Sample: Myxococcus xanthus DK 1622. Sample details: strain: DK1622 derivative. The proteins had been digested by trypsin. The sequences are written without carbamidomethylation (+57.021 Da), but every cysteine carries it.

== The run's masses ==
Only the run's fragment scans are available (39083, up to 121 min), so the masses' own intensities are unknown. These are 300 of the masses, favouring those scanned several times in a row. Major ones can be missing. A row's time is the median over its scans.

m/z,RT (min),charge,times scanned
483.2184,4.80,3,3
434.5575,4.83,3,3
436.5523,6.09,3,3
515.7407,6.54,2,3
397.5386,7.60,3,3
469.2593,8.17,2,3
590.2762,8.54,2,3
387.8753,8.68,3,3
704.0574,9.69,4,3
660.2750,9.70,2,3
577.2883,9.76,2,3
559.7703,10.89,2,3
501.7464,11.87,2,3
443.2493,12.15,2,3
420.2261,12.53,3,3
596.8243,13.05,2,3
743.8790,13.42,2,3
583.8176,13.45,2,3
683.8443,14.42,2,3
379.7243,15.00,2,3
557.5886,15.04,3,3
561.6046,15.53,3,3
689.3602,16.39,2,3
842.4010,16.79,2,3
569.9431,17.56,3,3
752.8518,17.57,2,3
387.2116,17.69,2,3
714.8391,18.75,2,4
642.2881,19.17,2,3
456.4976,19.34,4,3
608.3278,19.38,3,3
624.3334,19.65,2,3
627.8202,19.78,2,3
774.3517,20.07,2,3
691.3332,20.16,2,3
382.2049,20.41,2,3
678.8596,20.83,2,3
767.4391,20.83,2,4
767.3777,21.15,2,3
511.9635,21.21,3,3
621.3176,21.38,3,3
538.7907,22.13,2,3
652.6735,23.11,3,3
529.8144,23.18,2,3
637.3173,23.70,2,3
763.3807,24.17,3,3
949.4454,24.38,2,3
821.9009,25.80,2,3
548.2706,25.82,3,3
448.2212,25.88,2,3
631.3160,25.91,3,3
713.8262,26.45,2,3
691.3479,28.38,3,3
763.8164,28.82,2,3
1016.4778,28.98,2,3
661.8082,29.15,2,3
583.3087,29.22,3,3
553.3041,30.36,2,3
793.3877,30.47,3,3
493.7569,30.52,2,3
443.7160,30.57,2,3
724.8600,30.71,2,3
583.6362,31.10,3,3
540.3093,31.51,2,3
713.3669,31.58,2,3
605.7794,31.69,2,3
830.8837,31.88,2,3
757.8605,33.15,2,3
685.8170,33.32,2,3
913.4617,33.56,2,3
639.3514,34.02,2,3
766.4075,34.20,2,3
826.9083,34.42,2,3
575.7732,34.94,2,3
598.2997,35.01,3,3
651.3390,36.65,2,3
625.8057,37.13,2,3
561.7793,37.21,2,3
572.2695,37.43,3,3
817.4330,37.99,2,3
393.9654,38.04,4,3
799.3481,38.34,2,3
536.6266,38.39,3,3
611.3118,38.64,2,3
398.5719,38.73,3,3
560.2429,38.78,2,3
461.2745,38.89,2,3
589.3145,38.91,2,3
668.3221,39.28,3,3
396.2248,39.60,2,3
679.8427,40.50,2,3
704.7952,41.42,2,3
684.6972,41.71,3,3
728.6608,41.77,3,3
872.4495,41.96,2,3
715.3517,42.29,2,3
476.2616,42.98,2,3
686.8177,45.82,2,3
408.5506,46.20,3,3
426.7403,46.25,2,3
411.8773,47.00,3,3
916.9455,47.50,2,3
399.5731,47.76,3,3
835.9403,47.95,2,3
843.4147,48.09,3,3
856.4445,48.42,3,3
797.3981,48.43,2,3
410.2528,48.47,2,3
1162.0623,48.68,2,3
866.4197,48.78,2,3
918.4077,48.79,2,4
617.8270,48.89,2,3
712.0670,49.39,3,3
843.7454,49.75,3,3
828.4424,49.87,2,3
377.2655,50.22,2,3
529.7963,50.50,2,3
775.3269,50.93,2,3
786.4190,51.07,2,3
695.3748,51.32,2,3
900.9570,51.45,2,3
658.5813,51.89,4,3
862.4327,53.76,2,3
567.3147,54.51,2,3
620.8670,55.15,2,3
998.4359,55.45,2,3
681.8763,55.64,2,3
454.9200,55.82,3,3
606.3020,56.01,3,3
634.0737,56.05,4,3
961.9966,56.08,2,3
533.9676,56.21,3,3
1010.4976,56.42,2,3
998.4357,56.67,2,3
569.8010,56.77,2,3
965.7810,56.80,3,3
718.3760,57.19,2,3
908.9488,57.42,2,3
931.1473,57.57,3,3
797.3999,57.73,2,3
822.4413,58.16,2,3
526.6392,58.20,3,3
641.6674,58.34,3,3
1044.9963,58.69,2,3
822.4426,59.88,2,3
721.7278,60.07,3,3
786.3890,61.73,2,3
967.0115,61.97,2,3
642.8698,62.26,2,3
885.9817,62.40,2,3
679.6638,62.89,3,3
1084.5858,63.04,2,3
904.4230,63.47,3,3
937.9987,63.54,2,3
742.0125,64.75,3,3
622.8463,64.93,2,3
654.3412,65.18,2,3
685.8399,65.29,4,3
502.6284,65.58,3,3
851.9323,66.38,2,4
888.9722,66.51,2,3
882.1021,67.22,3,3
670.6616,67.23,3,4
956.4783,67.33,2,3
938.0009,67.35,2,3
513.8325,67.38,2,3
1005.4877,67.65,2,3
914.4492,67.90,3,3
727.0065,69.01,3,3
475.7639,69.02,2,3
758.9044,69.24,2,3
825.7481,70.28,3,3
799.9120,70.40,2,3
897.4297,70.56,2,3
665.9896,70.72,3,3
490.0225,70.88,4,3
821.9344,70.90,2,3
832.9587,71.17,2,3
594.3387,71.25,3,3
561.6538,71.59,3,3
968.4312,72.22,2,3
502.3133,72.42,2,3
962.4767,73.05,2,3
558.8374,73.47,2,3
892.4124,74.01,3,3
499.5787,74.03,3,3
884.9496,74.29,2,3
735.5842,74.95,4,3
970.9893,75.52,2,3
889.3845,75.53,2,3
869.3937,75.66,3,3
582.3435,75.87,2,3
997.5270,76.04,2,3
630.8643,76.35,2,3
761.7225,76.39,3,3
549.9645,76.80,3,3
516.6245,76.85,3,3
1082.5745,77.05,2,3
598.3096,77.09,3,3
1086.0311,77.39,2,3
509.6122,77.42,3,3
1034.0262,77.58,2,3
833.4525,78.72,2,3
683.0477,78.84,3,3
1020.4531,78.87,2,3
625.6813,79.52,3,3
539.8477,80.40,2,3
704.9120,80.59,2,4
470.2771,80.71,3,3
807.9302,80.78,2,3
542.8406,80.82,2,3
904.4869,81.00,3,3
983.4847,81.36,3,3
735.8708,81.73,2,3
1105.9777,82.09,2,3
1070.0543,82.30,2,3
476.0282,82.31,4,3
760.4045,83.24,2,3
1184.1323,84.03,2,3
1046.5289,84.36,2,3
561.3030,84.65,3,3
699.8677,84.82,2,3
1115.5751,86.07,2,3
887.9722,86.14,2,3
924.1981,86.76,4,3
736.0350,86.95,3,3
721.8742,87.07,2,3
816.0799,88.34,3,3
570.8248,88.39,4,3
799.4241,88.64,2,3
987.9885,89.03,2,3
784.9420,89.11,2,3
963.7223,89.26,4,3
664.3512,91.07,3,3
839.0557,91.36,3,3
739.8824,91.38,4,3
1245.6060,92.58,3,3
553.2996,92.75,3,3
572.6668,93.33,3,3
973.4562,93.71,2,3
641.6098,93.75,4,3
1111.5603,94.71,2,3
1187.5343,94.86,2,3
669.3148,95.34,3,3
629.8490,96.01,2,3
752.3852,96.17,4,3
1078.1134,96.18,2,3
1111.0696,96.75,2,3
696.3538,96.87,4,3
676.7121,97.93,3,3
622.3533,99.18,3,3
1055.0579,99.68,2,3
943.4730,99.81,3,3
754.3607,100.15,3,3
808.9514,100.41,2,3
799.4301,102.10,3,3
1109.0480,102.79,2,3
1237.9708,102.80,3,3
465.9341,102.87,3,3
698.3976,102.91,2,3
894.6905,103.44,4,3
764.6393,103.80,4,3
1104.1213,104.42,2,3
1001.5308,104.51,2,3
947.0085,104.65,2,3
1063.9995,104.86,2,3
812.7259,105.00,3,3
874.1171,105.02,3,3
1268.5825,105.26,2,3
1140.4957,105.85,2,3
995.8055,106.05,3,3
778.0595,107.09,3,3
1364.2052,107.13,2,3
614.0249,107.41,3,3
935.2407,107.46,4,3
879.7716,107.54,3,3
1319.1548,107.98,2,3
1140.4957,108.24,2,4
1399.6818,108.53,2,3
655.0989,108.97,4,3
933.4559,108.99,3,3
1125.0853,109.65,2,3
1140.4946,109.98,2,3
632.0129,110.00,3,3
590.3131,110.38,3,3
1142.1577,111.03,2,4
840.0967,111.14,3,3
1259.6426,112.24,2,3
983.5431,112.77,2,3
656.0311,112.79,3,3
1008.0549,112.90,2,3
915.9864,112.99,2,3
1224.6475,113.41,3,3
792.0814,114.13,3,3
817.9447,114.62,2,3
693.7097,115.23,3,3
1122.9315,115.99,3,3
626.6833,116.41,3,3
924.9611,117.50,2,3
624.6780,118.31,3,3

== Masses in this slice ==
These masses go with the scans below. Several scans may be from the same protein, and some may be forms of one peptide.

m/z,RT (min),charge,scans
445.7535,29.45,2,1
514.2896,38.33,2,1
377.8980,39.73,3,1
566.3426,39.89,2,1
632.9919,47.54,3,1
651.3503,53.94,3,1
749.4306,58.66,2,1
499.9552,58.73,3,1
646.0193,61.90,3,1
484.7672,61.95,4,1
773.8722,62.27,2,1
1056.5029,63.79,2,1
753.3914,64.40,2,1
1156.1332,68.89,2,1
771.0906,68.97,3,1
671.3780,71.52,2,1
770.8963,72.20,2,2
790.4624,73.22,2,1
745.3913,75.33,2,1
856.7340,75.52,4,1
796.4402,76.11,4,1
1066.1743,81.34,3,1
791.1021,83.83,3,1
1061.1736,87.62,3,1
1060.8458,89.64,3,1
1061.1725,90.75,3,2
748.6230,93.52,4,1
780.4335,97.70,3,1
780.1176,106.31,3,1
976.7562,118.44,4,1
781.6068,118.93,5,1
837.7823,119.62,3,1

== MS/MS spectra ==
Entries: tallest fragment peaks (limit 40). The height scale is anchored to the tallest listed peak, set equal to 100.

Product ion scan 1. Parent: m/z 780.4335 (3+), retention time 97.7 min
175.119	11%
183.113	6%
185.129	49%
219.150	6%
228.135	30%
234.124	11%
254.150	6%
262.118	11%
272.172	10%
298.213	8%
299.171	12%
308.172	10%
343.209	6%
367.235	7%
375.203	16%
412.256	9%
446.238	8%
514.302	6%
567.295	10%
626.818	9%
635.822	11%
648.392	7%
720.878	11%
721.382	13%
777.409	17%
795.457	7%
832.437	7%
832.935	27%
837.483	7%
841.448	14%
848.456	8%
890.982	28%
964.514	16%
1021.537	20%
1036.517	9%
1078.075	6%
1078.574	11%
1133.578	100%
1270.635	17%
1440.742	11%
Best hit: LALNFVQLGLHPGMGATYLAPR (high, 90%)
Protein: Enoyl-CoA hydratase/isomerase family protein (MXAN_6608, Q1CXZ7)
Explained peaks: y11 at 1133.578 | b2 at 185.129 | int. LN at 228.135 | y17++ at 890.982 | y16-NH3++ at 832.935 | y19++ at 1021.537 | y12 at 1270.635 | int. LNF at 375.203 | y18++ at 964.514 | y16++ at 841.448 | y14++ isotope at 721.382 | int. ALN at 299.171 | y14++ at 720.878 | int. NF-CO at 234.124 | y1 at 175.119 | y20++ isotope at 1078.574 | y12++ at 635.822 | int. NF at 262.118 | y14 at 1440.742 | y11++ at 567.295 | int. GLH at 308.172 | y2 at 272.172 | y10 at 1036.517 | y12-H2O++ at 626.818 | b4 at 412.256 | int. ALNF at 446.238 | b3 at 298.213 | y8 at 848.456 | y16-H2O++ at 832.437 | y20++ at 1078.075 | y3 at 343.209

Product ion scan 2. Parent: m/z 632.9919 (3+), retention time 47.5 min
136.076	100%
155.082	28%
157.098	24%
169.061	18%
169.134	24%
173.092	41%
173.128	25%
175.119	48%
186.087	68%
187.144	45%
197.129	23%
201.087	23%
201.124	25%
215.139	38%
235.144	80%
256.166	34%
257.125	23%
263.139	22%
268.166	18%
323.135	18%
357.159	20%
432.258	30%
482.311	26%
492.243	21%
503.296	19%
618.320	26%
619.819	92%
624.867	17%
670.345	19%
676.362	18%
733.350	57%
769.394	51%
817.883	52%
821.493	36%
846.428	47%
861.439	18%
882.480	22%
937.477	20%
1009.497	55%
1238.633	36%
Best hit: ANATLSTPGMAIHEVGTAR (high, 90%)
Protein: Oxidoreductase (MXAN_0138, Q1DG02)
Explained peaks: y12++ at 619.819 | b2 at 186.087 | y7 at 769.394 | y1 at 175.119 | y12 at 1238.633 | b3 at 257.125 | y8 at 882.480 | int. PGMA at 357.159 | y13++ at 670.345 | y5 at 503.296 | b2-NH3 at 169.061

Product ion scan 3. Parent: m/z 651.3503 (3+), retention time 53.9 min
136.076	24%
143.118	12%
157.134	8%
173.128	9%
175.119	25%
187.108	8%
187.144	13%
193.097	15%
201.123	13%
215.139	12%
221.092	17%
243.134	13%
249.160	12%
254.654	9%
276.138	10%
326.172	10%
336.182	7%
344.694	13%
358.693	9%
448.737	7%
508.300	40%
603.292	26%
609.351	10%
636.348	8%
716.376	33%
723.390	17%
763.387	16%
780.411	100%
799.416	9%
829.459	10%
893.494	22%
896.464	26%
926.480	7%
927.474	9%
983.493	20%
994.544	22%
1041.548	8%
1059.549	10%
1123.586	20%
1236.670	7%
Best hit: M[Oxidation]KVNNILETIGNTPHVR (very high, 99%)
Protein: Cysteine synthase (cysK, Q1DC00)
Explained peaks: y7 at 780.411 | y4 at 508.300 | b6 at 716.376 | b5 at 603.292 | y1 at 175.119 | y9 at 994.544 | y8 at 893.494 | y10 at 1123.586 | y6 at 723.390 | y7-NH3 at 763.387 | int. LE at 243.134 | int. TI-CO at 187.144 | int. TI at 215.139 | y5 at 609.351 | b7 at 829.459 | b9 at 1059.549 | b2 at 276.138 | b6++ at 358.693 | y4++ at 254.654 | b9-H2O at 1041.548 | y11 at 1236.670

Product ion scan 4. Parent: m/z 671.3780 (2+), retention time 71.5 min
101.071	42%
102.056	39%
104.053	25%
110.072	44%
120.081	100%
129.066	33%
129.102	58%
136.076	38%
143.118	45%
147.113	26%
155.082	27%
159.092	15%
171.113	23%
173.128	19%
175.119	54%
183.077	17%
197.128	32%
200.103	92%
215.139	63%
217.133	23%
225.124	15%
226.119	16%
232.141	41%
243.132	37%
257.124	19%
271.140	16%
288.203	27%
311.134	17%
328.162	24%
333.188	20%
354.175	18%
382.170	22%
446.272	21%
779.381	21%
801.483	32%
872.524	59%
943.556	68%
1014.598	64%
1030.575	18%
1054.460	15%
Best hit: AGAQAAAELLLTGR (very high, 99%)
Protein: Enoyl-CoA hydratase/isomerase family protein (MXAN_6608, Q1CXZ7)
Explained peaks: b3 at 200.103 | y9 at 943.556 | y10 at 1014.598 | int. LT at 215.139 | y8 at 872.524 | y1 at 175.119 | a2 at 101.071 | y2 at 232.141 | immonium E at 102.056 | int. EL at 243.132 | b2 at 129.066 | y7 at 801.483 | int. LT-H2O at 197.128 | b4 at 328.162 | b5-NH3 at 382.170 | y4 at 446.272 | y3 at 333.188 | int. GAQ at 257.124 | b4-NH3 at 311.134 | int. AQA at 271.140 | int. EL-H2O at 225.124

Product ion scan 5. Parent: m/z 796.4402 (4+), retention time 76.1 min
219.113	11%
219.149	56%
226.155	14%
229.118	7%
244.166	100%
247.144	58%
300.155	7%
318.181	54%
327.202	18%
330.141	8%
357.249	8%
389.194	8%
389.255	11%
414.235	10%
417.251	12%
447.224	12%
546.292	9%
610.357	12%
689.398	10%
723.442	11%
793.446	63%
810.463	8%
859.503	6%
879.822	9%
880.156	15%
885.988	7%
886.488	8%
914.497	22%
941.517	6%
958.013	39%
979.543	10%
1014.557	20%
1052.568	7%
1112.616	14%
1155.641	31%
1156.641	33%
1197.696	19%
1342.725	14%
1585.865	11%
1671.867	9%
Best hit: VFAVEPTKSPVISGGQPGPHPIQGIGAGFIPK (high, 90%)
Protein: Cysteine synthase (cysK, Q1DC00)
Explained peaks: y2 at 244.166 | y16++ at 793.446 | b2 at 247.144 | a2 at 219.149 | b3 at 318.181 | y20++ at 958.013 | b11 isotope at 1156.641 | b11 at 1155.641 | y19++ at 914.497 | y21++ at 1014.557 | y12 at 1197.696 | int. PTK at 327.202 | y27+++ isotope at 880.156 | y23++ at 1112.616 | y2-H2O at 226.155 | int. PTKSPV at 610.357 | int. FAVE at 447.224 | b4 at 417.251 | a4 at 389.255 | int. FA at 219.113 | y30+++ at 979.543 | int. PTKS at 414.235 | y7 at 689.398 | b5 at 546.292 | y27+++ at 879.822 | y18++ isotope at 886.488 | int. PGPH at 389.194 | int. SGGQ at 330.141 | y3 at 357.249 | int. VE at 229.118 | int. AVE at 300.155 | y18++ at 885.988 | b9-H2O at 941.517 | y9 at 859.503

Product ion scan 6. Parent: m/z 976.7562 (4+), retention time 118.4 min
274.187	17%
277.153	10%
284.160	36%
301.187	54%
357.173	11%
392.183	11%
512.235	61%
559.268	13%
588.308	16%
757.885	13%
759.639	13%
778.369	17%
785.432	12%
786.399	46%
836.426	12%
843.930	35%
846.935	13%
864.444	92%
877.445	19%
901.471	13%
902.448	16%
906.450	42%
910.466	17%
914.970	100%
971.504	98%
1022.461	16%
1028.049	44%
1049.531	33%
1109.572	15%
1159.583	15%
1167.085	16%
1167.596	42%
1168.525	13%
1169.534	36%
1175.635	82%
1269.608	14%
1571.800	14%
Best hit: TTVQEILKDFPEGLDYLITGVGTGGHITACAEELKK (high, 90%)
Protein: Cysteine synthase (cysK, Q1DC00)
Explained peaks: y18++ at 914.970 | y19++ at 971.504 | y17++ at 864.444 | b10 at 1175.635 | int. PEGLD at 512.235 | y15++ at 786.399 | y20++ at 1028.049 | y18-NH3++ at 906.450 | y22++ isotope at 1167.596 | b3-H2O at 284.160 | b15++ at 843.930 | y9 at 1049.531 | y7 at 877.445 | y26+++ at 910.466 | y22++ at 1167.085 | b10++ at 588.308 | y21++ at 1109.572 | b14 at 1571.800 | y14++ at 757.885 | b5 at 559.268 | y33++++ at 901.471 | b7 at 785.432 | int. LDY at 392.183 | int. YL at 277.153

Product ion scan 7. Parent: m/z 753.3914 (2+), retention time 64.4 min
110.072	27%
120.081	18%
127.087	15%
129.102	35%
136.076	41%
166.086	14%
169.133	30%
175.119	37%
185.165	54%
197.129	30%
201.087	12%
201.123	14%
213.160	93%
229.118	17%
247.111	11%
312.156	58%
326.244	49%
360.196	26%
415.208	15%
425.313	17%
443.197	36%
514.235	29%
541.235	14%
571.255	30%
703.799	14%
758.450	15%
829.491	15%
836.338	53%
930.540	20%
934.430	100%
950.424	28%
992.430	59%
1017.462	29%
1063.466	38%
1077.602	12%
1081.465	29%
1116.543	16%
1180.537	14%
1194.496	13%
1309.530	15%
Best hit: LVLVM[Oxidation]PESMSVER (high, 85%); LVLVMPESM[Oxidation]SVER (very low, 5%)
Positional isomers that this scan does not fully resolve.
Protein: Cysteine synthase (cysK, Q1DC00)
Explained peaks (top candidate): y8 at 934.430 | b2 at 213.160 | a2 at 185.165 | b3 at 326.244 | y1 at 175.119 | y9 at 1081.465 | y9-CH4SO at 1017.462 | int. LVM[Oxidation] at 360.196 | b4 at 425.313 | y10-CH4SO at 1116.543 | y9++ at 541.235 | y10 at 1180.537

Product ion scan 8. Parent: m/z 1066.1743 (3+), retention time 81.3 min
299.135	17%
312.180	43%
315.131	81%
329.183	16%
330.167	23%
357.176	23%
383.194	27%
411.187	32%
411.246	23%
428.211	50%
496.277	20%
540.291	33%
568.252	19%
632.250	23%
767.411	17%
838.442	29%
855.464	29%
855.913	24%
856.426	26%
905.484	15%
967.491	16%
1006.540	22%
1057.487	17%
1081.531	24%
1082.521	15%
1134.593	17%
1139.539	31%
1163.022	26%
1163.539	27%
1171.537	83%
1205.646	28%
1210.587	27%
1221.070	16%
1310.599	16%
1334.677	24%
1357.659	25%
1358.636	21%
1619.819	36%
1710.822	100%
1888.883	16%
Best hit: ANELLSQVPNSWM[Oxidation]PQQFENEANIEVHR (very high, 99%)
Protein: Cysteine synthase (cysK, Q1DC00)
Explained peaks: y14 at 1710.822 | y19++ at 1171.537 | b3 at 315.131 | b4 at 428.211 | y2 at 312.180 | y4 at 540.291 | b4-NH3 at 411.187 | y19-CH4SO++ at 1139.539 | b8 at 855.464 | y7 at 838.442 | y10 at 1210.587 | y19-NH3++ at 1163.022 | y11 at 1357.659 | y14++ at 855.913 | y9 at 1081.531 | int. NEL at 357.176 | int. PNSWM[Oxidation] at 632.250 | y3 at 411.246 | y6 at 767.411 | int. PNS at 299.135 | y17-NH3++ at 1057.487 | y20++ at 1221.070 | int. LSQ at 329.183 | y8 at 967.491

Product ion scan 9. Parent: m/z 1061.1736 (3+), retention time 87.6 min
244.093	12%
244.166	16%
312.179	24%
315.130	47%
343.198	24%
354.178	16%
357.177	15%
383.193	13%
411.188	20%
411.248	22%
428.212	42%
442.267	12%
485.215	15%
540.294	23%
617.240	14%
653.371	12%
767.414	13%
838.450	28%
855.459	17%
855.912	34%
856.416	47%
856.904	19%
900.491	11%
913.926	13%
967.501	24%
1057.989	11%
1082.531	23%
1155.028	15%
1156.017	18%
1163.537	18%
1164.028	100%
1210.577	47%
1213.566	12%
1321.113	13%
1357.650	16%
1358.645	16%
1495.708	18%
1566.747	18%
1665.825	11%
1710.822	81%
Relative to scan 8, the neutral mass is about 15.00 Da lighter. The peaks in common include scan 8's y4, y6, y7, y8, y10, y11, y14 and y14++. Shifted by that mass, divided by the ion's charge: scan 8's y19++ to 1164.028, y20++ to 1213.566.
Best hit: ANELLSQVPN[Deamidated]SWMPQQFENEANIEVHR (high, 95%)
Protein: Cysteine synthase (cysK, Q1DC00)
Explained peaks: y19++ at 1164.028 | y14 at 1710.822 | b3 at 315.130 | y14++ isotope at 856.416 | y10 at 1210.577 | b4 at 428.212 | y14++ at 855.912 | y7 at 838.450 | y8 at 967.501 | y2 at 312.179 | y4 at 540.294 | y3 at 411.248 | b4-NH3 at 411.188 | b26-NH3++ at 1495.708 | b8 at 855.459 | y11 isotope at 1358.645 | y11 at 1357.650 | int. PQQ at 354.178 | int. NEL at 357.177 | int. MPQQ at 485.215 | y19-H2O++ at 1155.028 | int. PN[Deamidated]SWM at 617.240 | y22++ at 1321.113 | y6 at 767.414 | int. NE at 244.093 | y20++ at 1213.566 | y5 at 653.371 | int. LLSQ at 442.267 | y17++ at 1057.989

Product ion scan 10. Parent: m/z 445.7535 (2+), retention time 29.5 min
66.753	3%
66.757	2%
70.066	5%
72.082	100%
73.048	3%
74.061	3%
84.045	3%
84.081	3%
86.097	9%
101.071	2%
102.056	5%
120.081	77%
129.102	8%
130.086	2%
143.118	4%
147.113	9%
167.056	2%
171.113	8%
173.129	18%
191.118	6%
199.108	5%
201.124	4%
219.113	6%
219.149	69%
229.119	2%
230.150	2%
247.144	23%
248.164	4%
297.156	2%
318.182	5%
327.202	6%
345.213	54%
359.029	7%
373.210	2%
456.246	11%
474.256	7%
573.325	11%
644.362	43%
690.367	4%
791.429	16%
Best hit: VFAVEPTK (very high, 99%)
Protein: Cysteine synthase (cysK, Q1DC00)
Explained peaks: immonium V at 72.082 | immonium F at 120.081 | a2 at 219.149 | y3 at 345.213 | y6 at 644.362 | b2 at 247.144 | y7 at 791.429 | y5 at 573.325 | y4-H2O at 456.246 | y1 at 147.113 | int. AV at 171.113 | y1-H2O at 129.102 | y4 at 474.256 | int. FA at 219.113 | int. FA-CO at 191.118 | y3-H2O at 327.202 | immonium P at 70.066 | b3 at 318.182 | immonium E at 102.056 | int. PT at 199.108 | int. AV-CO at 143.118 | y2 at 248.164 | immonium E-H2O at 84.045 | immonium T at 74.061 | immonium K-NH3 at 84.081 | y1-NH3 at 130.086 | y2-H2O at 230.150 | y4-NH3++ at 229.119

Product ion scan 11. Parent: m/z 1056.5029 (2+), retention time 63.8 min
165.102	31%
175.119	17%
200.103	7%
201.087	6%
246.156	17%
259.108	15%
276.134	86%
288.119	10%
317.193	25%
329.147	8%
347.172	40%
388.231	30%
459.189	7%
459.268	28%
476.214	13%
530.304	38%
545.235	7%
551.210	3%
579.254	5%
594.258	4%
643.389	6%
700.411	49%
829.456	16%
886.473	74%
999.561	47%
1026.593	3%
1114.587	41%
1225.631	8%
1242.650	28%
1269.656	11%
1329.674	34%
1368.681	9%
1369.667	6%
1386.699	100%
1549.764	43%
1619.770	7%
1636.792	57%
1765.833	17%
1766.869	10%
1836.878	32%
Best hit: FQAESYGSQDLGEGLAAAAAR (very high, 99%)
Protein: Enoyl-CoA hydratase/isomerase family protein (MXAN_6608, Q1CXZ7)
Explained peaks: y15 at 1386.699 | b2 at 276.134 | y10 at 886.473 | y17 at 1636.792 | y8 at 700.411 | y11 at 999.561 | y16 at 1549.764 | y12 at 1114.587 | b3 at 347.172 | y6 at 530.304 | y14 at 1329.674 | y19 at 1836.878 | y4 at 388.231 | y5 at 459.268 | y13 at 1242.650 | y3 at 317.193 | y18 at 1765.833 | y1 at 175.119 | y2 at 246.156 | y9 at 829.456 | b2-NH3 at 259.108 | b4 at 476.214 | int. AES at 288.119 | y15-H2O at 1368.681 | int. QAE at 329.147 | int. QA at 200.103 | y17-NH3 at 1619.770 | b4-NH3 at 459.189 | b5-H2O at 545.235 | y7 at 643.389 | int. AE at 201.087 | y15-NH3 at 1369.667

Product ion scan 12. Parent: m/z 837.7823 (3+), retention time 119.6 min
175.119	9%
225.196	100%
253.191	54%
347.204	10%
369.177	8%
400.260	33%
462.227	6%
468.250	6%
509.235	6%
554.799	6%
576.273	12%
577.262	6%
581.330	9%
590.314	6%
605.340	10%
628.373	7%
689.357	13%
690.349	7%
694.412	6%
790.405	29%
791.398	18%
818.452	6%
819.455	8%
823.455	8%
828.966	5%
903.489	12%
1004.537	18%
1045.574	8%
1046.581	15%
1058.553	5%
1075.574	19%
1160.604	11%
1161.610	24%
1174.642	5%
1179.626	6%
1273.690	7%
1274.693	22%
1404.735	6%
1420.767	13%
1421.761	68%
Best hit: SAPAAEVLLEVEGAVATLTLNDTAR (high, 90%)
Protein: Enoyl-CoA hydratase/isomerase family protein (MXAN_6608, Q1CXZ7)
Explained peaks: y7 at 790.405 | y10 at 1075.574 | y9 at 1004.537 | y6 at 689.357 | y8 at 903.489 | y5 at 576.273 | y3 at 347.204 | y1 at 175.119 | int. PAAEVL at 581.330 | int. PAAE at 369.177 | b6-H2O at 509.235 | y4 at 462.227 | y11 at 1174.642 | y10-NH3 at 1058.553

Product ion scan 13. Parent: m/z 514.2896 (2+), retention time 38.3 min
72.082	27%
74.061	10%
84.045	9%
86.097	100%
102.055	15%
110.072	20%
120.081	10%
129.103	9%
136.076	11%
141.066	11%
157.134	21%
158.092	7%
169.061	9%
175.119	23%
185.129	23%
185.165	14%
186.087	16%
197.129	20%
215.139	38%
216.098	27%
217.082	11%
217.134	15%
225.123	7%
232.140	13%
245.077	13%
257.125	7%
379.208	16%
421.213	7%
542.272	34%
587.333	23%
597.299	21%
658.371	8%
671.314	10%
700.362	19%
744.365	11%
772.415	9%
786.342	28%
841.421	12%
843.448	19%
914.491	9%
Best hit: IAANAPLAMR (very high, 99%)
Protein: Enoyl-CoA hydratase/isomerase family protein (MXAN_6608, Q1CXZ7)
Explained peaks: immonium L/I at 86.097 | b2 at 185.129 | y1 at 175.119 | y5 at 587.333 | a2 at 157.134 | y8 at 843.448 | y9 at 914.491 | y7 at 772.415 | y6 at 658.371 | y1-NH3 at 158.092 | int. AAN at 257.125

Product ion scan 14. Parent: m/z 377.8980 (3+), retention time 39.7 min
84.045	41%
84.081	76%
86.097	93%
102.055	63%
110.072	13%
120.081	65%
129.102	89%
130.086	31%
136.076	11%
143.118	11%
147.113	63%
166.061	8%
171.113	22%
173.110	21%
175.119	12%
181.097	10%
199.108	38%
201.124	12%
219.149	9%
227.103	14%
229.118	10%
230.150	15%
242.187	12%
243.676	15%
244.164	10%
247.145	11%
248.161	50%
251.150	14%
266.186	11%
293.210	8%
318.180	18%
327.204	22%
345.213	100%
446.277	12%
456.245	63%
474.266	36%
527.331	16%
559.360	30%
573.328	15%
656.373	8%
Against scan 10, the neutral mass is about 241.18 Da heavier. The peaks in common include that scan's y1, y2, y3 and y5. Shifted by that mass: that scan's b3 to 559.360 (b5 here).
Best hit: LKVFAVEPTK (very high, 99%)
Protein: Cysteine synthase (cysK, Q1DC00)
Explained peaks: y3 at 345.213 | immonium L/I at 86.097 | y1-H2O at 129.102 | immonium K-NH3 at 84.081 | immonium F at 120.081 | immonium E at 102.055 | y1 at 147.113 | y4-H2O at 456.245 | y2 at 248.161 | immonium E-H2O at 84.045 | int. PT at 199.108 | y1-NH3 at 130.086 | b5 at 559.360 | y3-H2O at 327.204 | int. AV at 171.113 | y3++ at 173.110 | int. VFA at 318.180 | y2-H2O at 230.150 | y5 at 573.328 | int. EP at 227.103 | b2 at 242.187 | int. KVFA at 446.277 | int. VF at 247.145 | int. AV-CO at 143.118 | int. PT-H2O at 181.097 | y4-NH3++ at 229.118 | int. VF-CO at 219.149

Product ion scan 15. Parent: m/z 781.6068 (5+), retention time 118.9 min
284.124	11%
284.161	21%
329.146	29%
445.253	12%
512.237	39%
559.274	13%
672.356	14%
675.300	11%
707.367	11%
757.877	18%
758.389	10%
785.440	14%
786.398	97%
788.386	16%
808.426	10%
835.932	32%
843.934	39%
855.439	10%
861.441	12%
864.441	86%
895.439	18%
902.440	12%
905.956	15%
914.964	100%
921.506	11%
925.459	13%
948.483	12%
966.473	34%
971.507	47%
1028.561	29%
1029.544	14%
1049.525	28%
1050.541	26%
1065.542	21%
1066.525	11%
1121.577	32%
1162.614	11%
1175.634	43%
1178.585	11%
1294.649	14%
Same neutral mass as scan 6, in a different charge state and at about the same time. Shared peaks include scan 6's b7, b10, b15++, y9, y15++, y17++, y18++ and y19++.
Best hit: TTVQEILKDFPEGLDYLITGVGTGGHITACAEELKK (high, 90%)
Protein: Cysteine synthase (cysK, Q1DC00)
Explained peaks: y18++ at 914.964 | y15++ at 786.398 | y17++ at 864.441 | y19++ at 971.507 | b10 at 1175.634 | b15++ at 843.934 | int. PEGLD at 512.237 | y16++ at 835.932 | b9 at 1028.561 | y9 at 1049.525 | b3-H2O at 284.161 | y18-H2O++ at 905.956 | b6 at 672.356 | b18-H2O++ at 1029.544 | b25-NH3++ at 1294.649 | b7 at 785.440 | b16++ at 925.459 | b5 at 559.274 | y8 at 948.483 | y13++ at 707.367 | int. PEG at 284.124 | int. PEGLDY at 675.300 | y10 at 1162.614 | y17-H2O++ at 855.439

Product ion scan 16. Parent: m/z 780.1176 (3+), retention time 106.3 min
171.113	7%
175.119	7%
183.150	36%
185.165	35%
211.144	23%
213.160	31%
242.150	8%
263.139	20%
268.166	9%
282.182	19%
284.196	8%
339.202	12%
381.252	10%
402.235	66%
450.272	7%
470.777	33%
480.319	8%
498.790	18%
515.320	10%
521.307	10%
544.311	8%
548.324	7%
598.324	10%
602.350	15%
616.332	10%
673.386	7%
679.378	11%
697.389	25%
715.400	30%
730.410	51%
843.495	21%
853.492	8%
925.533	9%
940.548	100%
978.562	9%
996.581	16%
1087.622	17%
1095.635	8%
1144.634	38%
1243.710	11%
Best hit: VLAGSSTVPIAVVGFPLGASLPSAK (very high, 99%)
Protein: Deoxyribose-phosphate aldolase (deoC, Q1D0G6)
Explained peaks: y10 at 940.548 | y4 at 402.235 | y8 at 730.410 | y12 at 1144.634 | int. PI-CO at 183.150 | a2 at 185.165 | y10++ at 470.777 | b2 at 213.160 | b8 at 715.400 | b8-H2O at 697.389 | int. PI at 211.144 | y9 at 843.495 | int. PIA at 282.182 | y11 at 1087.622 | b11 at 996.581 | y6 at 602.350 | int. PLGA at 339.202 | y13 at 1243.710 | int. VPIA at 381.252 | y5 at 515.320 | b7 at 616.332 | b7-H2O at 598.324 | b11-H2O at 978.562 | b10 at 925.533 | int. PLG at 268.166 | y18-NH3++ at 853.492 | y11++ at 544.311 | int. PIAVV at 480.319 | int. LAG at 242.150 | b3 at 284.196 | b12 at 1095.635 | int. AV at 171.113 | y7 at 673.386

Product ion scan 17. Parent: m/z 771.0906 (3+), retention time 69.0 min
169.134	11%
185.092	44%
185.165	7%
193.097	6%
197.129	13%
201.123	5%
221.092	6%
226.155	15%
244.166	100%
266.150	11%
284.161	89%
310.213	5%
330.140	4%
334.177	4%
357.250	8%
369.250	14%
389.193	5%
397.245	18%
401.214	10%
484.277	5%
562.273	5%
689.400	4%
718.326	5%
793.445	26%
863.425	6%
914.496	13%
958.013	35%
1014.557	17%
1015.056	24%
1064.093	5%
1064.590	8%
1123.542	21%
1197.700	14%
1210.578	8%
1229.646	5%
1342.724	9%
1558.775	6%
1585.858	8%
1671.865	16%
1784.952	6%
Relative to scan 5, the neutral mass is about 871.48 Da lighter. Shared peaks include scan 5's y2, y3, y7, y12, y16++, y19++, y20++ and y21++. Moved by the same mass: that scan's b11 to 284.161 (b3 here).
Best hit: SPVISGGQPGPHPIQGIGAGFIPK (high, 90%)
Protein: Cysteine synthase (cysK, Q1DC00)
Explained peaks: y2 at 244.166 | b3 at 284.161 | b2 at 185.092 | y20++ at 958.013 | y16++ at 793.445 | y21++ isotope at 1015.056 | b4 at 397.245 | y21++ at 1014.557 | y2-H2O at 226.155 | a4 at 369.250 | y12 at 1197.700 | y19++ at 914.496 | int. PV at 197.129 | int. PV-CO at 169.134 | b3-H2O at 266.150 | y22++ isotope at 1064.590 | y3 at 357.250 | b10-NH3 at 863.425 | int. IS at 201.123 | int. PVI at 310.213 | b5 at 484.277 | y22++ at 1064.093 | int. PGPH at 389.193 | y7 at 689.400 | int. SGGQ at 330.140

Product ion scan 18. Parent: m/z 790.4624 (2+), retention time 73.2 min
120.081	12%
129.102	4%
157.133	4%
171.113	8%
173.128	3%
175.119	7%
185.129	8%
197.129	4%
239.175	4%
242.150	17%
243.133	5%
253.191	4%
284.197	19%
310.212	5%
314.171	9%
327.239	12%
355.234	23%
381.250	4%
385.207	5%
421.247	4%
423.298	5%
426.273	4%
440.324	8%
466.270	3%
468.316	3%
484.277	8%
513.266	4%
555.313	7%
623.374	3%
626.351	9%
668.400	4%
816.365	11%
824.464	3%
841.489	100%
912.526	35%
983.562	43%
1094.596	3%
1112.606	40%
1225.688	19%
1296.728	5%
Best hit: LGLALEAAPAGQVLTR (very high, 99%)
Protein: Enoyl-CoA hydratase/isomerase family protein (MXAN_6608, Q1CXZ7)
Explained peaks: y8 at 841.489 | y10 at 983.562 | y11 at 1112.606 | y9 at 912.526 | b4 at 355.234 | y12 at 1225.688 | b3 at 284.197 | int. GLA at 242.150 | a4 at 327.239 | int. ALE at 314.171 | b2 at 171.113 | a5 at 440.324 | int. LA at 185.129 | y1 at 175.119 | int. ALEA at 385.207 | int. LE at 243.133 | y13 at 1296.728 | int. LA-CO at 157.133 | b7 at 668.400 | y8++ at 421.247 | y8-NH3 at 824.464 | y11-H2O at 1094.596 | b5 at 468.316

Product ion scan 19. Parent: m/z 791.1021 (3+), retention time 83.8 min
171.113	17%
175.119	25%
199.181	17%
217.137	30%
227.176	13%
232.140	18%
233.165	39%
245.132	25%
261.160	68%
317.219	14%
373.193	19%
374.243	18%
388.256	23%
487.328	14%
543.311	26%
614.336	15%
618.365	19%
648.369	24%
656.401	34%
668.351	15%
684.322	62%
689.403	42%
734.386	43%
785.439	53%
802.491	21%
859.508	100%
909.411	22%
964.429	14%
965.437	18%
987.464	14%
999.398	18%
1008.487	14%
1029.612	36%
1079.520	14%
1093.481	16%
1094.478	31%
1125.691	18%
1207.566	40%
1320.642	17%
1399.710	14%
Best hit: KDSVIIEPTSGNTGIGLAMVAAVK (very high, 99%)
Protein: Cysteine synthase (cysK, Q1DC00)
Explained peaks: y9 at 859.508 | b7 at 785.439 | y7 at 689.403 | y11 at 1029.612 | b6 at 656.401 | b5 at 543.311 | y4 at 388.256 | y8 at 802.491 | int. GLAM at 373.193 | y6 at 618.365 | y13-NH3++ at 614.336 | y3 at 317.219 | b14 at 1399.710 | y5 at 487.328

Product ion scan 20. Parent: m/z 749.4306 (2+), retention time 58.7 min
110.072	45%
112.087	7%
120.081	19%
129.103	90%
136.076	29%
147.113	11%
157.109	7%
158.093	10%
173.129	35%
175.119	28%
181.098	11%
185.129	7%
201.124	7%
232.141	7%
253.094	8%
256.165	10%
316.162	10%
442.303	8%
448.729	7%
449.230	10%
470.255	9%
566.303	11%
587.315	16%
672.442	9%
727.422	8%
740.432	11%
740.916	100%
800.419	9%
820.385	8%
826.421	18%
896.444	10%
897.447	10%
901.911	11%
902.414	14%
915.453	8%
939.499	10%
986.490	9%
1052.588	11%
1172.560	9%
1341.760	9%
Best hit: RAGAQAAAELLLTGR (high, 90%)
Protein: Enoyl-CoA hydratase/isomerase family protein (MXAN_6608, Q1CXZ7)
Explained peaks: precursor-NH3++ at 740.916 | y1 at 175.119 | b9 at 826.421 | precursor-H2O++ at 740.432 | b11 at 1052.588 | y3-NH3 at 316.162 | b10 at 939.499 | y1-NH3 at 158.093 | y14 at 1341.760 | y6 at 672.442 | b10++ at 470.255 | y1-H2O at 157.109 | immonium R-NH3 at 112.087 | y2 at 232.141

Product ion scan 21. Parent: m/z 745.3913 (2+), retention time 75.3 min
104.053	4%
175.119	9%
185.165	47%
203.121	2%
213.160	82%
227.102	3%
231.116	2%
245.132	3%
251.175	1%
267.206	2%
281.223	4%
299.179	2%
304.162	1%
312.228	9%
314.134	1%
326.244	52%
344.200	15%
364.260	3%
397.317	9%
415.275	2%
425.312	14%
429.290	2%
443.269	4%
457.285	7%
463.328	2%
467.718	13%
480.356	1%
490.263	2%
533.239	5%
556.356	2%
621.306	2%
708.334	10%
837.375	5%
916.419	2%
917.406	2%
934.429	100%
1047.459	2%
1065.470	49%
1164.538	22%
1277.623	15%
Against scan 7, the neutral mass is about 16.00 Da lighter. Recurring here: scan 7's b2, b3, b4, y1 and y8. Moved by the same mass, divided by the ion's charge: scan 7's y9 to 1065.470, y9++ to 533.239, y10 to 1164.538.
Best hit: LVLVMPESMSVER (very high, 99%)
Protein: Cysteine synthase (cysK, Q1DC00)
Explained peaks: y8 at 934.429 | b2 at 213.160 | b3 at 326.244 | y9 at 1065.470 | a2 at 185.165 | y10 at 1164.538 | y11 at 1277.623 | int. LVM at 344.200 | b4 at 425.312 | y8++ at 467.718 | y6 at 708.334 | int. VLV at 312.228 | y1 at 175.119 | a4 at 397.317 | y9++ at 533.239 | y7 at 837.375 | int. VLVM at 443.269 | immonium M at 104.053 | int. PE at 227.102 | y4 at 490.263 | y5 at 621.306 | y8-NH3 at 917.406 | int. VM at 231.116 | y8-H2O at 916.419 | int. VM-CO at 203.121 | y9-H2O at 1047.459 | b5 at 556.356 | int. PES at 314.134 | y2 at 304.162

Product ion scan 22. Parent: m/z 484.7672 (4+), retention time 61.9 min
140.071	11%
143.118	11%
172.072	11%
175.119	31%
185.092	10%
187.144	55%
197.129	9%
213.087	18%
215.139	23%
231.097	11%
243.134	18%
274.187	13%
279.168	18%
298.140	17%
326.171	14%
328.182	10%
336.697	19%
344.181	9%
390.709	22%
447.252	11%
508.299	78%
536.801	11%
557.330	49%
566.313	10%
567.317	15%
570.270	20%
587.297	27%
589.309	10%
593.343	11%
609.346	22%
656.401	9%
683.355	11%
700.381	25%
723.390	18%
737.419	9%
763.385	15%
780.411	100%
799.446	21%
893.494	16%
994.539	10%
Against scan 3, the neutral mass is about 15.99 Da lighter. Recurring here: scan 3's y1, y4, y5, y6, y7, y8 and y9. Moved by the same mass: scan 3's b5 to 587.297, b6 to 700.381.
Best hit: MKVNNILETIGNTPHVR (very high, 99%)
Protein: Cysteine synthase (cysK, Q1DC00)
Explained peaks: y7 at 780.411 | y4 at 508.299 | int. TI-CO at 187.144 | y1 at 175.119 | b5 at 587.297 | b6 at 700.381 | int. TI at 215.139 | y5 at 609.346 | y7++ at 390.709 | b5-NH3 at 570.270 | int. LE at 243.134 | y6 at 723.390 | int. ET-H2O at 213.087 | y8 at 893.494 | y7-NH3 at 763.385 | int. LET-H2O at 326.171 | y2 at 274.187 | int. ET at 231.097 | y8++ at 447.252 | int. GN at 172.072 | b6-NH3 at 683.355 | y9 at 994.539 | int. LET at 344.181 | int. TI-H2O at 197.129
Probable second peptide in the scan: GPPHSLPLVPEALK, 3+, precursor 485.62. Ions: y5 at 557.330 | b6 at 589.309 | y6 at 656.401 | b8 at 799.446

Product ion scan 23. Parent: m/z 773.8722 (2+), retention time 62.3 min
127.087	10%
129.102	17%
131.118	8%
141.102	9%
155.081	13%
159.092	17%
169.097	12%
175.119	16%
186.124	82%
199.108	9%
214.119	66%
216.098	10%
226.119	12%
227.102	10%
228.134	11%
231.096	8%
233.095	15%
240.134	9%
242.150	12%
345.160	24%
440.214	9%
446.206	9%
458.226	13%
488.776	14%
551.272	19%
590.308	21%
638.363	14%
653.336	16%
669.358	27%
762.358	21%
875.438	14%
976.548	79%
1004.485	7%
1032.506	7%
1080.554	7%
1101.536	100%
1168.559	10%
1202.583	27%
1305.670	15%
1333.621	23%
Best hit: NVMTPELGDALCAR (very high, 99%)
Protein: Enoyl-CoA hydratase/isomerase family protein (MXAN_6608, Q1CXZ7)
Explained peaks: y10 at 1101.536 | a2 at 186.124 | b2 at 214.119 | y11 at 1202.583 | b3 at 345.160 | y12 at 1333.621 | y5 at 590.308 | y7 at 762.358 | y10++ at 551.272 | y1 at 175.119 | int. MT at 233.095 | y8 at 875.438 | int. PE at 227.102 | int. TP at 199.108 | b4 at 446.206 | y9 at 1004.485

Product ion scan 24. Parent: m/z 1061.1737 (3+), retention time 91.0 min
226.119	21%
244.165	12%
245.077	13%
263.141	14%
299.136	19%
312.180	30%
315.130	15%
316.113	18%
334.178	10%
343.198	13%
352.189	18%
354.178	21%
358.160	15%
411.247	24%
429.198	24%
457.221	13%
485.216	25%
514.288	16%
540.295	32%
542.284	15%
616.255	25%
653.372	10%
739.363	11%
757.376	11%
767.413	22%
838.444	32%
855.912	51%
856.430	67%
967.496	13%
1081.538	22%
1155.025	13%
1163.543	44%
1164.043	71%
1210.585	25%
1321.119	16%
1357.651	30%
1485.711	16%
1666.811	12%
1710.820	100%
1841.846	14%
Same precursor as scan 9, but 3 min later. A modification may sit on another residue here, which would move the fragments between the two sites. Recurring here: that scan's y5, y6, y7, y8, y10, y11, y14 and y14++.
Best hit: AN[Deamidated]ELLSQVPNSWMPQQFENEANIEVHR (very high, 99%)
Protein: Cysteine synthase (cysK, Q1DC00)
Explained peaks: y14 at 1710.820 | y19++ isotope at 1164.043 | b8 at 856.430 | y14++ at 855.912 | y19++ at 1163.543 | y7 at 838.444 | y4 at 540.295 | y11 at 1357.651 | y2 at 312.180 | int. PNSWM at 616.255 | y10 at 1210.585 | int. PNSW at 485.216 | y3 at 411.247 | b4 at 429.198 | y6 at 767.413 | y9 at 1081.538 | int. PQQ at 354.178 | int. PQ at 226.119 | int. PNS at 299.136 | b3 at 316.113 | y12 at 1485.711 | a5 at 514.288 | int. N[Deamidated]EL at 358.160 | int. NEA at 315.130 | b5 at 542.284 | y15 at 1841.846 | int. N[Deamidated]E at 245.077 | y19-NH3++ at 1155.025 | y8 at 967.496 | b7-H2O at 739.363 | b7 at 757.376 | y5 at 653.372

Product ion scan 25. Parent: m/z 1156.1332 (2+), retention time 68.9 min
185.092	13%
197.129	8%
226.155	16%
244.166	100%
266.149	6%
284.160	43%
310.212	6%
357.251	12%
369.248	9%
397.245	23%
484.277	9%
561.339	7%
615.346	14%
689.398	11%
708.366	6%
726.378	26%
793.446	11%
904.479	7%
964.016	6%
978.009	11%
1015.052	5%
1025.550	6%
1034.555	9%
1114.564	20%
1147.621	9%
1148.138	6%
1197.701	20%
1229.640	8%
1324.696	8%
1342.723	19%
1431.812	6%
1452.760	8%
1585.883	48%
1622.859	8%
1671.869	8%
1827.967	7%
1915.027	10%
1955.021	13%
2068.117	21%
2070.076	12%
The same neutral mass as scan 17, in a different charge state and at about the same time. Shared peaks include that scan's b3, b4, b5, y2, y3, y7, y12 and y16++.
Best hit: SPVISGGQPGPHPIQGIGAGFIPK (very high, 99%)
Protein: Cysteine synthase (cysK, Q1DC00)
Explained peaks: y2 at 244.166 | y16 at 1585.883 | b3 at 284.160 | b8 at 726.378 | b4 at 397.245 | b22 at 2068.117 | y12 at 1197.701 | b12 at 1114.564 | y2-H2O at 226.155 | y6-NH3 at 615.346 | b21 at 1955.021 | b2 at 185.092 | y3 at 357.251 | y16++ at 793.446 | b21++ at 978.009 | y7 at 689.398 | y20 at 1915.027 | a4 at 369.248 | precursor-NH3++ at 1147.621 | b5 at 484.277 | b22++ at 1034.555 | int. PV at 197.129 | b15 at 1452.760 | b17 at 1622.859 | b14 at 1324.696 | b20++ at 904.479 | y5 at 561.339 | b8-H2O at 708.366 | int. PVI at 310.212 | y14 at 1431.812 | b22-H2O++ at 1025.550 | b3-H2O at 266.149

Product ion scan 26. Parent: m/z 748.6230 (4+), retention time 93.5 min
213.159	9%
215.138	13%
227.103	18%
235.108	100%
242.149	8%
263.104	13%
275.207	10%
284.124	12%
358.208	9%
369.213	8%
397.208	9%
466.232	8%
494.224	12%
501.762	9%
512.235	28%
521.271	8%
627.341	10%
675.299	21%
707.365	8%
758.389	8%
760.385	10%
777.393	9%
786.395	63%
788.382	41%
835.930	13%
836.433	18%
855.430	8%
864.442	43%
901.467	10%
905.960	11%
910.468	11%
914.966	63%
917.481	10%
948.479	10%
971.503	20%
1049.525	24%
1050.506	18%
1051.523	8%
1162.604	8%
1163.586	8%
Against scan 6, the neutral mass is about 912.53 Da lighter. Shared peaks include that scan's y9, y15++, y17++, y18++, y19++ and y26+++. Shifted by that mass: that scan's b10 to 263.104 (b2 here).
Best hit: DFPEGLDYLITGVGTGGHITACAEELKK (high, 90%)
Protein: Cysteine synthase (cysK, Q1DC00)
Explained peaks: a2 at 235.108 | y15++ at 786.395 | y18++ at 914.966 | y17++ at 864.442 | int. PEGLD at 512.235 | y9 at 1049.525 | int. PEGLDY at 675.299 | y19++ at 971.503 | int. PE at 227.103 | y16++ isotope at 836.433 | y16++ at 835.930 | int. IT at 215.138 | b2 at 263.104 | int. PEG at 284.124 | y18-H2O++ at 905.960 | y26+++ at 910.468 | y8 at 948.479 | y2 at 275.207 | y15-H2O++ at 777.393 | int. PEGL at 397.208 | y10 at 1162.604 | y8-NH3++ at 466.232 | y17-H2O++ at 855.430 | y13++ at 707.365

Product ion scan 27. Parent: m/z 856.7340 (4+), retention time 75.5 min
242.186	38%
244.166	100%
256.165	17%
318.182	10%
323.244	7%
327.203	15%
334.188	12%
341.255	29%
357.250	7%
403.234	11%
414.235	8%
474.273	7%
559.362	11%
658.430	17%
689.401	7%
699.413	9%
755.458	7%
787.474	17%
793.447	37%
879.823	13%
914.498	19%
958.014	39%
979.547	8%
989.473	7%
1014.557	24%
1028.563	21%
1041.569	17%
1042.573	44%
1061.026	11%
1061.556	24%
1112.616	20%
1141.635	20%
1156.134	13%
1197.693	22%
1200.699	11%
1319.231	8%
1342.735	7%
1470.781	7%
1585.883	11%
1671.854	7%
Against scan 5, this peptide measures about 241.18 Da heavier. The peaks in common include that scan's y12, y16++, y19++, y20++, y21++, y23++, y27+++ and y30+++. Moved by the same mass: that scan's b3 to 559.362 (b5 here), b4 to 658.430 (b6 here), b5 to 787.474 (b7 here).
Best hit: LKVFAVEPTKSPVISGGQPGPHPIQGIGAGFIPK (high, 90%)
Protein: Cysteine synthase (cysK, Q1DC00)
Explained peaks: y2 at 244.166 | y20++ at 958.014 | b2 at 242.186 | y16++ at 793.447 | b3 at 341.255 | y21++ at 1014.557 | y12 at 1197.693 | y31+++ at 1028.563 | y23++ at 1112.616 | y19++ at 914.498 | b7 at 787.474 | b6 at 658.430 | int. PTK at 327.203 | y24++ at 1156.134 | y27+++ at 879.823 | y16 at 1585.883 | b11 at 1200.699 | b5 at 559.362 | int. VFA at 318.182 | y30+++ at 979.547 | int. PTKS at 414.235 | y27++ at 1319.231 | y7 at 689.401 | b3-H2O at 323.244 | y3 at 357.250 | b14++ at 755.458

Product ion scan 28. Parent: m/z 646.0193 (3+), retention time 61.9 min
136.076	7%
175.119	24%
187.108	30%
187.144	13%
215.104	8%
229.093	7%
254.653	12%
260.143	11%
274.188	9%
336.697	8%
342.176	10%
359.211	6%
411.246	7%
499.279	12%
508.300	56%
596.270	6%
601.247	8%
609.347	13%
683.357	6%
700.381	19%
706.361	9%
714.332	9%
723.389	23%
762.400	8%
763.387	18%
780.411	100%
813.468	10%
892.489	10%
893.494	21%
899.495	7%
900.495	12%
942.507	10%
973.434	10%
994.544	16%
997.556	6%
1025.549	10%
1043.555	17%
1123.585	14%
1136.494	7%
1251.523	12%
Same neutral mass as scan 22, at another charge and at about the same time. Shared peaks include that scan's y1, y2, y4, y5, y6, y7, y8 and y9.
Best hit: MKVNNILETIGNTPHVR (very high, 99%)
Protein: Cysteine synthase (cysK, Q1DC00)
Explained peaks: y7 at 780.411 | y4 at 508.300 | y1 at 175.119 | y6 at 723.389 | y8 at 893.494 | b6 at 700.381 | y7-NH3 at 763.387 | b9 at 1043.555 | y9 at 994.544 | y10 at 1123.585 | y5 at 609.347 | y4++ at 254.653 | b2 at 260.143 | b8 at 942.507 | b9-H2O at 1025.549 | b7 at 813.468 | int. NNI at 342.176 | y6-NH3 at 706.361 | y2 at 274.188 | y7-H2O at 762.400 | int. NN at 229.093 | y3 at 411.246 | b6-NH3 at 683.357 | b3 at 359.211
Probable second peptide in the scan: DVMNEVDYCVLCHER, 3+, precursor 646.94. Ions: b2 at 215.104 | y4 at 601.247 | y5 at 714.332 | y7 at 973.434 | y8 at 1136.494 | y9 at 1251.523

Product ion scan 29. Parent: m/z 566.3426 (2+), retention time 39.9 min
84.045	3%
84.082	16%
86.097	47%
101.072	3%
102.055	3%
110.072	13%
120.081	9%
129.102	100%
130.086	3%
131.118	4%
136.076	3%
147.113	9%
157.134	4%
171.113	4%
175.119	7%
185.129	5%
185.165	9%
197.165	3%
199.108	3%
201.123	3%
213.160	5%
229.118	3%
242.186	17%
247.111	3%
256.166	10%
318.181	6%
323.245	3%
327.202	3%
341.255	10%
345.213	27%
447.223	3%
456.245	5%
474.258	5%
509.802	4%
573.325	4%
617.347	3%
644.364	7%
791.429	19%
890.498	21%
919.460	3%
The same neutral mass as scan 14, at another charge and at about the same time. Recurring here: that scan's b2, y1, y3 and y5.
Best hit: LKVFAVEPTK (very high, 99%)
Protein: Cysteine synthase (cysK, Q1DC00)
Explained peaks: y1-H2O at 129.102 | immonium L/I at 86.097 | y3 at 345.213 | y8 at 890.498 | y7 at 791.429 | b2 at 242.186 | immonium K-NH3 at 84.082 | b3 at 341.255 | immonium F at 120.081 | y1 at 147.113 | y6 at 644.364 | int. VFA at 318.181 | y4 at 474.258 | y4-H2O at 456.245 | int. AV at 171.113 | y5 at 573.325 | y9++ at 509.802 | immonium E at 102.055 | y1-NH3 at 130.086 | immonium E-H2O at 84.045 | int. VE at 229.118 | int. PT at 199.108 | y3-H2O at 327.202 | int. VE-CO at 201.123 | b3-H2O at 323.245 | int. FAVE at 447.223

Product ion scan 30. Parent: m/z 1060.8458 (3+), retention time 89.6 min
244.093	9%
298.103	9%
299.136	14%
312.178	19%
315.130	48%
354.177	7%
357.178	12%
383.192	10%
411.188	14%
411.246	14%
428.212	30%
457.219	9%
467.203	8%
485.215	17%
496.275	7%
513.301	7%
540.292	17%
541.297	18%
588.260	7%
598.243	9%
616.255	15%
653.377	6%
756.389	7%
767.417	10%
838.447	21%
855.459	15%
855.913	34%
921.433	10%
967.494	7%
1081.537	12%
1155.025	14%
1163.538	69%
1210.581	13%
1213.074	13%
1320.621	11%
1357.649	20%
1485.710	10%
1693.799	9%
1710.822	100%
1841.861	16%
Compared with scan 9, this peptide measures about 0.98 Da lighter. The peaks in common include that scan's y5, y6, y7, y8, y10, y11, y14 and y14++. Shifted by that mass, divided by the ion's charge: scan 9's y19++ to 1163.538, y20++ to 1213.074, y22++ to 1320.621.
Best hit: ANELLSQVPNSWMPQQFENEANIEVHR (very high, 99%)
Protein: Cysteine synthase (cysK, Q1DC00)
Explained peaks: y14 at 1710.822 | y19++ at 1163.538 | b3 at 315.130 | y14++ at 855.913 | b4 at 428.212 | y7 at 838.447 | y11 at 1357.649 | y2 at 312.178 | b5 at 541.297 | int. PNSW at 485.215 | y4 at 540.292 | y15 at 1841.861 | int. PNSWM at 616.255 | b8 at 855.459 | b4-NH3 at 411.188 | y19-NH3++ at 1155.025 | y3 at 411.246 | int. PNS at 299.136 | y10 at 1210.581 | y20++ at 1213.074 | y9 at 1081.537 | int. NEL at 357.178 | y22++ at 1320.621 | y15++ at 921.433 | y6 at 767.417 | y12 at 1485.710 | int. NE at 244.093 | b3-NH3 at 298.103 | y14-NH3 at 1693.799 | a5 at 513.301 | y8 at 967.494 | int. PQQ at 354.177 | b7 at 756.389 | y5 at 653.377

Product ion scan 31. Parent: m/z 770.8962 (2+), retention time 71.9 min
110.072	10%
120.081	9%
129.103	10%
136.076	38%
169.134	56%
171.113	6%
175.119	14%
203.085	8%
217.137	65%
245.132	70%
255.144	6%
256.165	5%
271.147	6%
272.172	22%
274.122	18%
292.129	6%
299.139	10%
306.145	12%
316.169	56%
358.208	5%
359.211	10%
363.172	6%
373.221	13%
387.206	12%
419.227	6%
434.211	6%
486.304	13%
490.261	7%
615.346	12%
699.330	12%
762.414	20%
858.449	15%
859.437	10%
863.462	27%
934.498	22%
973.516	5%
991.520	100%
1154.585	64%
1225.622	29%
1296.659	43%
Best hit: LMAAYGATFELTPR (very high, 99%)
Protein: Cysteine synthase (cysK, Q1DC00)
Explained peaks: y9 at 991.520 | b2 at 245.132 | a2 at 217.137 | y10 at 1154.585 | b3 at 316.169 | y12 at 1296.659 | immonium Y at 136.076 | y11 at 1225.622 | y7 at 863.462 | y8 at 934.498 | y2 at 272.172 | y6 at 762.414 | int. MAA at 274.122 | y1 at 175.119 | y4 at 486.304 | y3 at 373.221 | b4 at 387.206 | int. AAY at 306.145 | y5 at 615.346 | a4 at 359.211 | immonium F at 120.081 | int. MA at 203.085 | int. AYG at 292.129 | y2-NH3 at 255.144 | y9-H2O at 973.516

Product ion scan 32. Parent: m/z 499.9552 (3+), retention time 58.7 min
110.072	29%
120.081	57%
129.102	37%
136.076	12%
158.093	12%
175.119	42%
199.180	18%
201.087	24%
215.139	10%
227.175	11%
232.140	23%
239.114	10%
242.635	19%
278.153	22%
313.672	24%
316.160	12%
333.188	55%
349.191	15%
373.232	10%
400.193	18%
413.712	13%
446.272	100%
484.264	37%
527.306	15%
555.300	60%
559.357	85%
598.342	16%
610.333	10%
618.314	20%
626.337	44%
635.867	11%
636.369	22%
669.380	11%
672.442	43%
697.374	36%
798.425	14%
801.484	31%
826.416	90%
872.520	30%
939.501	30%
The same neutral mass as scan 20, at another charge and at about the same time. Recurring here: scan 20's b9, b10, y1, y2 and y6.
Best hit: RAGAQAAAELLLTGR (very high, 99%)
Protein: Enoyl-CoA hydratase/isomerase family protein (MXAN_6608, Q1CXZ7)
Explained peaks: y4 at 446.272 | b9 at 826.416 | y5 at 559.357 | b6 at 555.300 | y3 at 333.188 | b7 at 626.337 | y6 at 672.442 | y1 at 175.119 | b5 at 484.264 | b8 at 697.374 | y7 at 801.484 | b10 at 939.501 | y8 at 872.520 | int. AE at 201.087 | b7++ at 313.672 | y2 at 232.140 | b6++ at 278.153 | b5++ at 242.635 | int. LL-CO at 199.180 | y12-H2O++ at 598.342 | a6 at 527.306 | b8++ at 349.191 | a9 at 798.425 | b9++ at 413.712 | y3-NH3 at 316.160 | y1-NH3 at 158.093 | a8 at 669.380 | int. LL at 227.175 | int. LT at 215.139

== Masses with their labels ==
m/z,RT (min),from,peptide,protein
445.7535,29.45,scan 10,VFAVEPTK,cysK
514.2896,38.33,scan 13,IAANAPLAMR,Enoyl-CoA hydratase/isomerase family protein (Q1CXZ7)
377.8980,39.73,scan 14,LKVFAVEPTK,cysK
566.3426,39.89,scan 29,LKVFAVEPTK,cysK
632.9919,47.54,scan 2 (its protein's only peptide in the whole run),ANATLSTPGMAIHEVGTAR,Oxidoreductase (Q1DG02) (rests on one peptide)
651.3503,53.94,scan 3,M[Oxidation]KVNNILETIGNTPHVR,cysK
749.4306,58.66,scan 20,RAGAQAAAELLLTGR,Enoyl-CoA hydratase/isomerase family protein (Q1CXZ7)
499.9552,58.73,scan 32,RAGAQAAAELLLTGR,Enoyl-CoA hydratase/isomerase family protein (Q1CXZ7)
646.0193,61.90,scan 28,MKVNNILETIGNTPHVR,cysK
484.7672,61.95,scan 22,MKVNNILETIGNTPHVR,cysK
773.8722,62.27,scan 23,NVMTPELGDALCAR,Enoyl-CoA hydratase/isomerase family protein (Q1CXZ7)
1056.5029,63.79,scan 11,FQAESYGSQDLGEGLAAAAAR,Enoyl-CoA hydratase/isomerase family protein (Q1CXZ7)
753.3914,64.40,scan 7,LVLVM[Oxidation]PESMSVER (site uncertain),cysK
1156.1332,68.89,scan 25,SPVISGGQPGPHPIQGIGAGFIPK,cysK
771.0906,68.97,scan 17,SPVISGGQPGPHPIQGIGAGFIPK,cysK
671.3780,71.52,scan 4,AGAQAAAELLLTGR,Enoyl-CoA hydratase/isomerase family protein (Q1CXZ7)
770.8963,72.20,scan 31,LMAAYGATFELTPR,cysK
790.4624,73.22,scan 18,LGLALEAAPAGQVLTR,Enoyl-CoA hydratase/isomerase family protein (Q1CXZ7)
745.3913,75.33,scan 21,LVLVMPESMSVER,cysK
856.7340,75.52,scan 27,LKVFAVEPTKSPVISGGQPGPHPIQGIGAGFIPK,cysK
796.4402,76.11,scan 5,VFAVEPTKSPVISGGQPGPHPIQGIGAGFIPK,cysK
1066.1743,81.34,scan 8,ANELLSQVPNSWM[Oxidation]PQQFENEANIEVHR,cysK
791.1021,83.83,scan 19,KDSVIIEPTSGNTGIGLAMVAAVK,cysK
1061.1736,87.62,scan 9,ANELLSQVPN[Deamidated]SWMPQQFENEANIEVHR,cysK
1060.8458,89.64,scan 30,ANELLSQVPNSWMPQQFENEANIEVHR,cysK
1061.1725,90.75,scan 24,AN[Deamidated]ELLSQVPNSWMPQQFENEANIEVHR,cysK
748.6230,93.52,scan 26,DFPEGLDYLITGVGTGGHITACAEELKK,cysK
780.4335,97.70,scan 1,LALNFVQLGLHPGMGATYLAPR,Enoyl-CoA hydratase/isomerase family protein (Q1CXZ7)
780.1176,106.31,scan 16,VLAGSSTVPIAVVGFPLGASLPSAK,deoC
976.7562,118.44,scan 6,TTVQEILKDFPEGLDYLITGVGTGGHITACAEELKK,cysK
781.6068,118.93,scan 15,TTVQEILKDFPEGLDYLITGVGTGGHITACAEELKK,cysK
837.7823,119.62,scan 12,SAPAAEVLLEVEGAVATLTLNDTAR,Enoyl-CoA hydratase/isomerase family protein (Q1CXZ7)

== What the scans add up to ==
- Scans 1, 4, 11, 12, 13, 18, 20, 23 and 32: 8 peptides of Enoyl-CoA hydratase/isomerase family protein (MXAN_6608, Q1CXZ7). These scans cover residues 2-26, 28-41, 134-170, 180-195, 203-212 and 235-255 of its 263 residues.
- Scans 3, 5, 6, 7, 8, 9, 10, 14, 15, 17, 19, 21, 22, 24, 25, 26, 27, 28, 29, 30 and 31: 12 peptides of Cysteine synthase (cysK, Q1DC00). These scans cover residues 1-17, 61-84, 88-100, 103-116, 127-153, 155-190 and 195-228 of its 306 residues.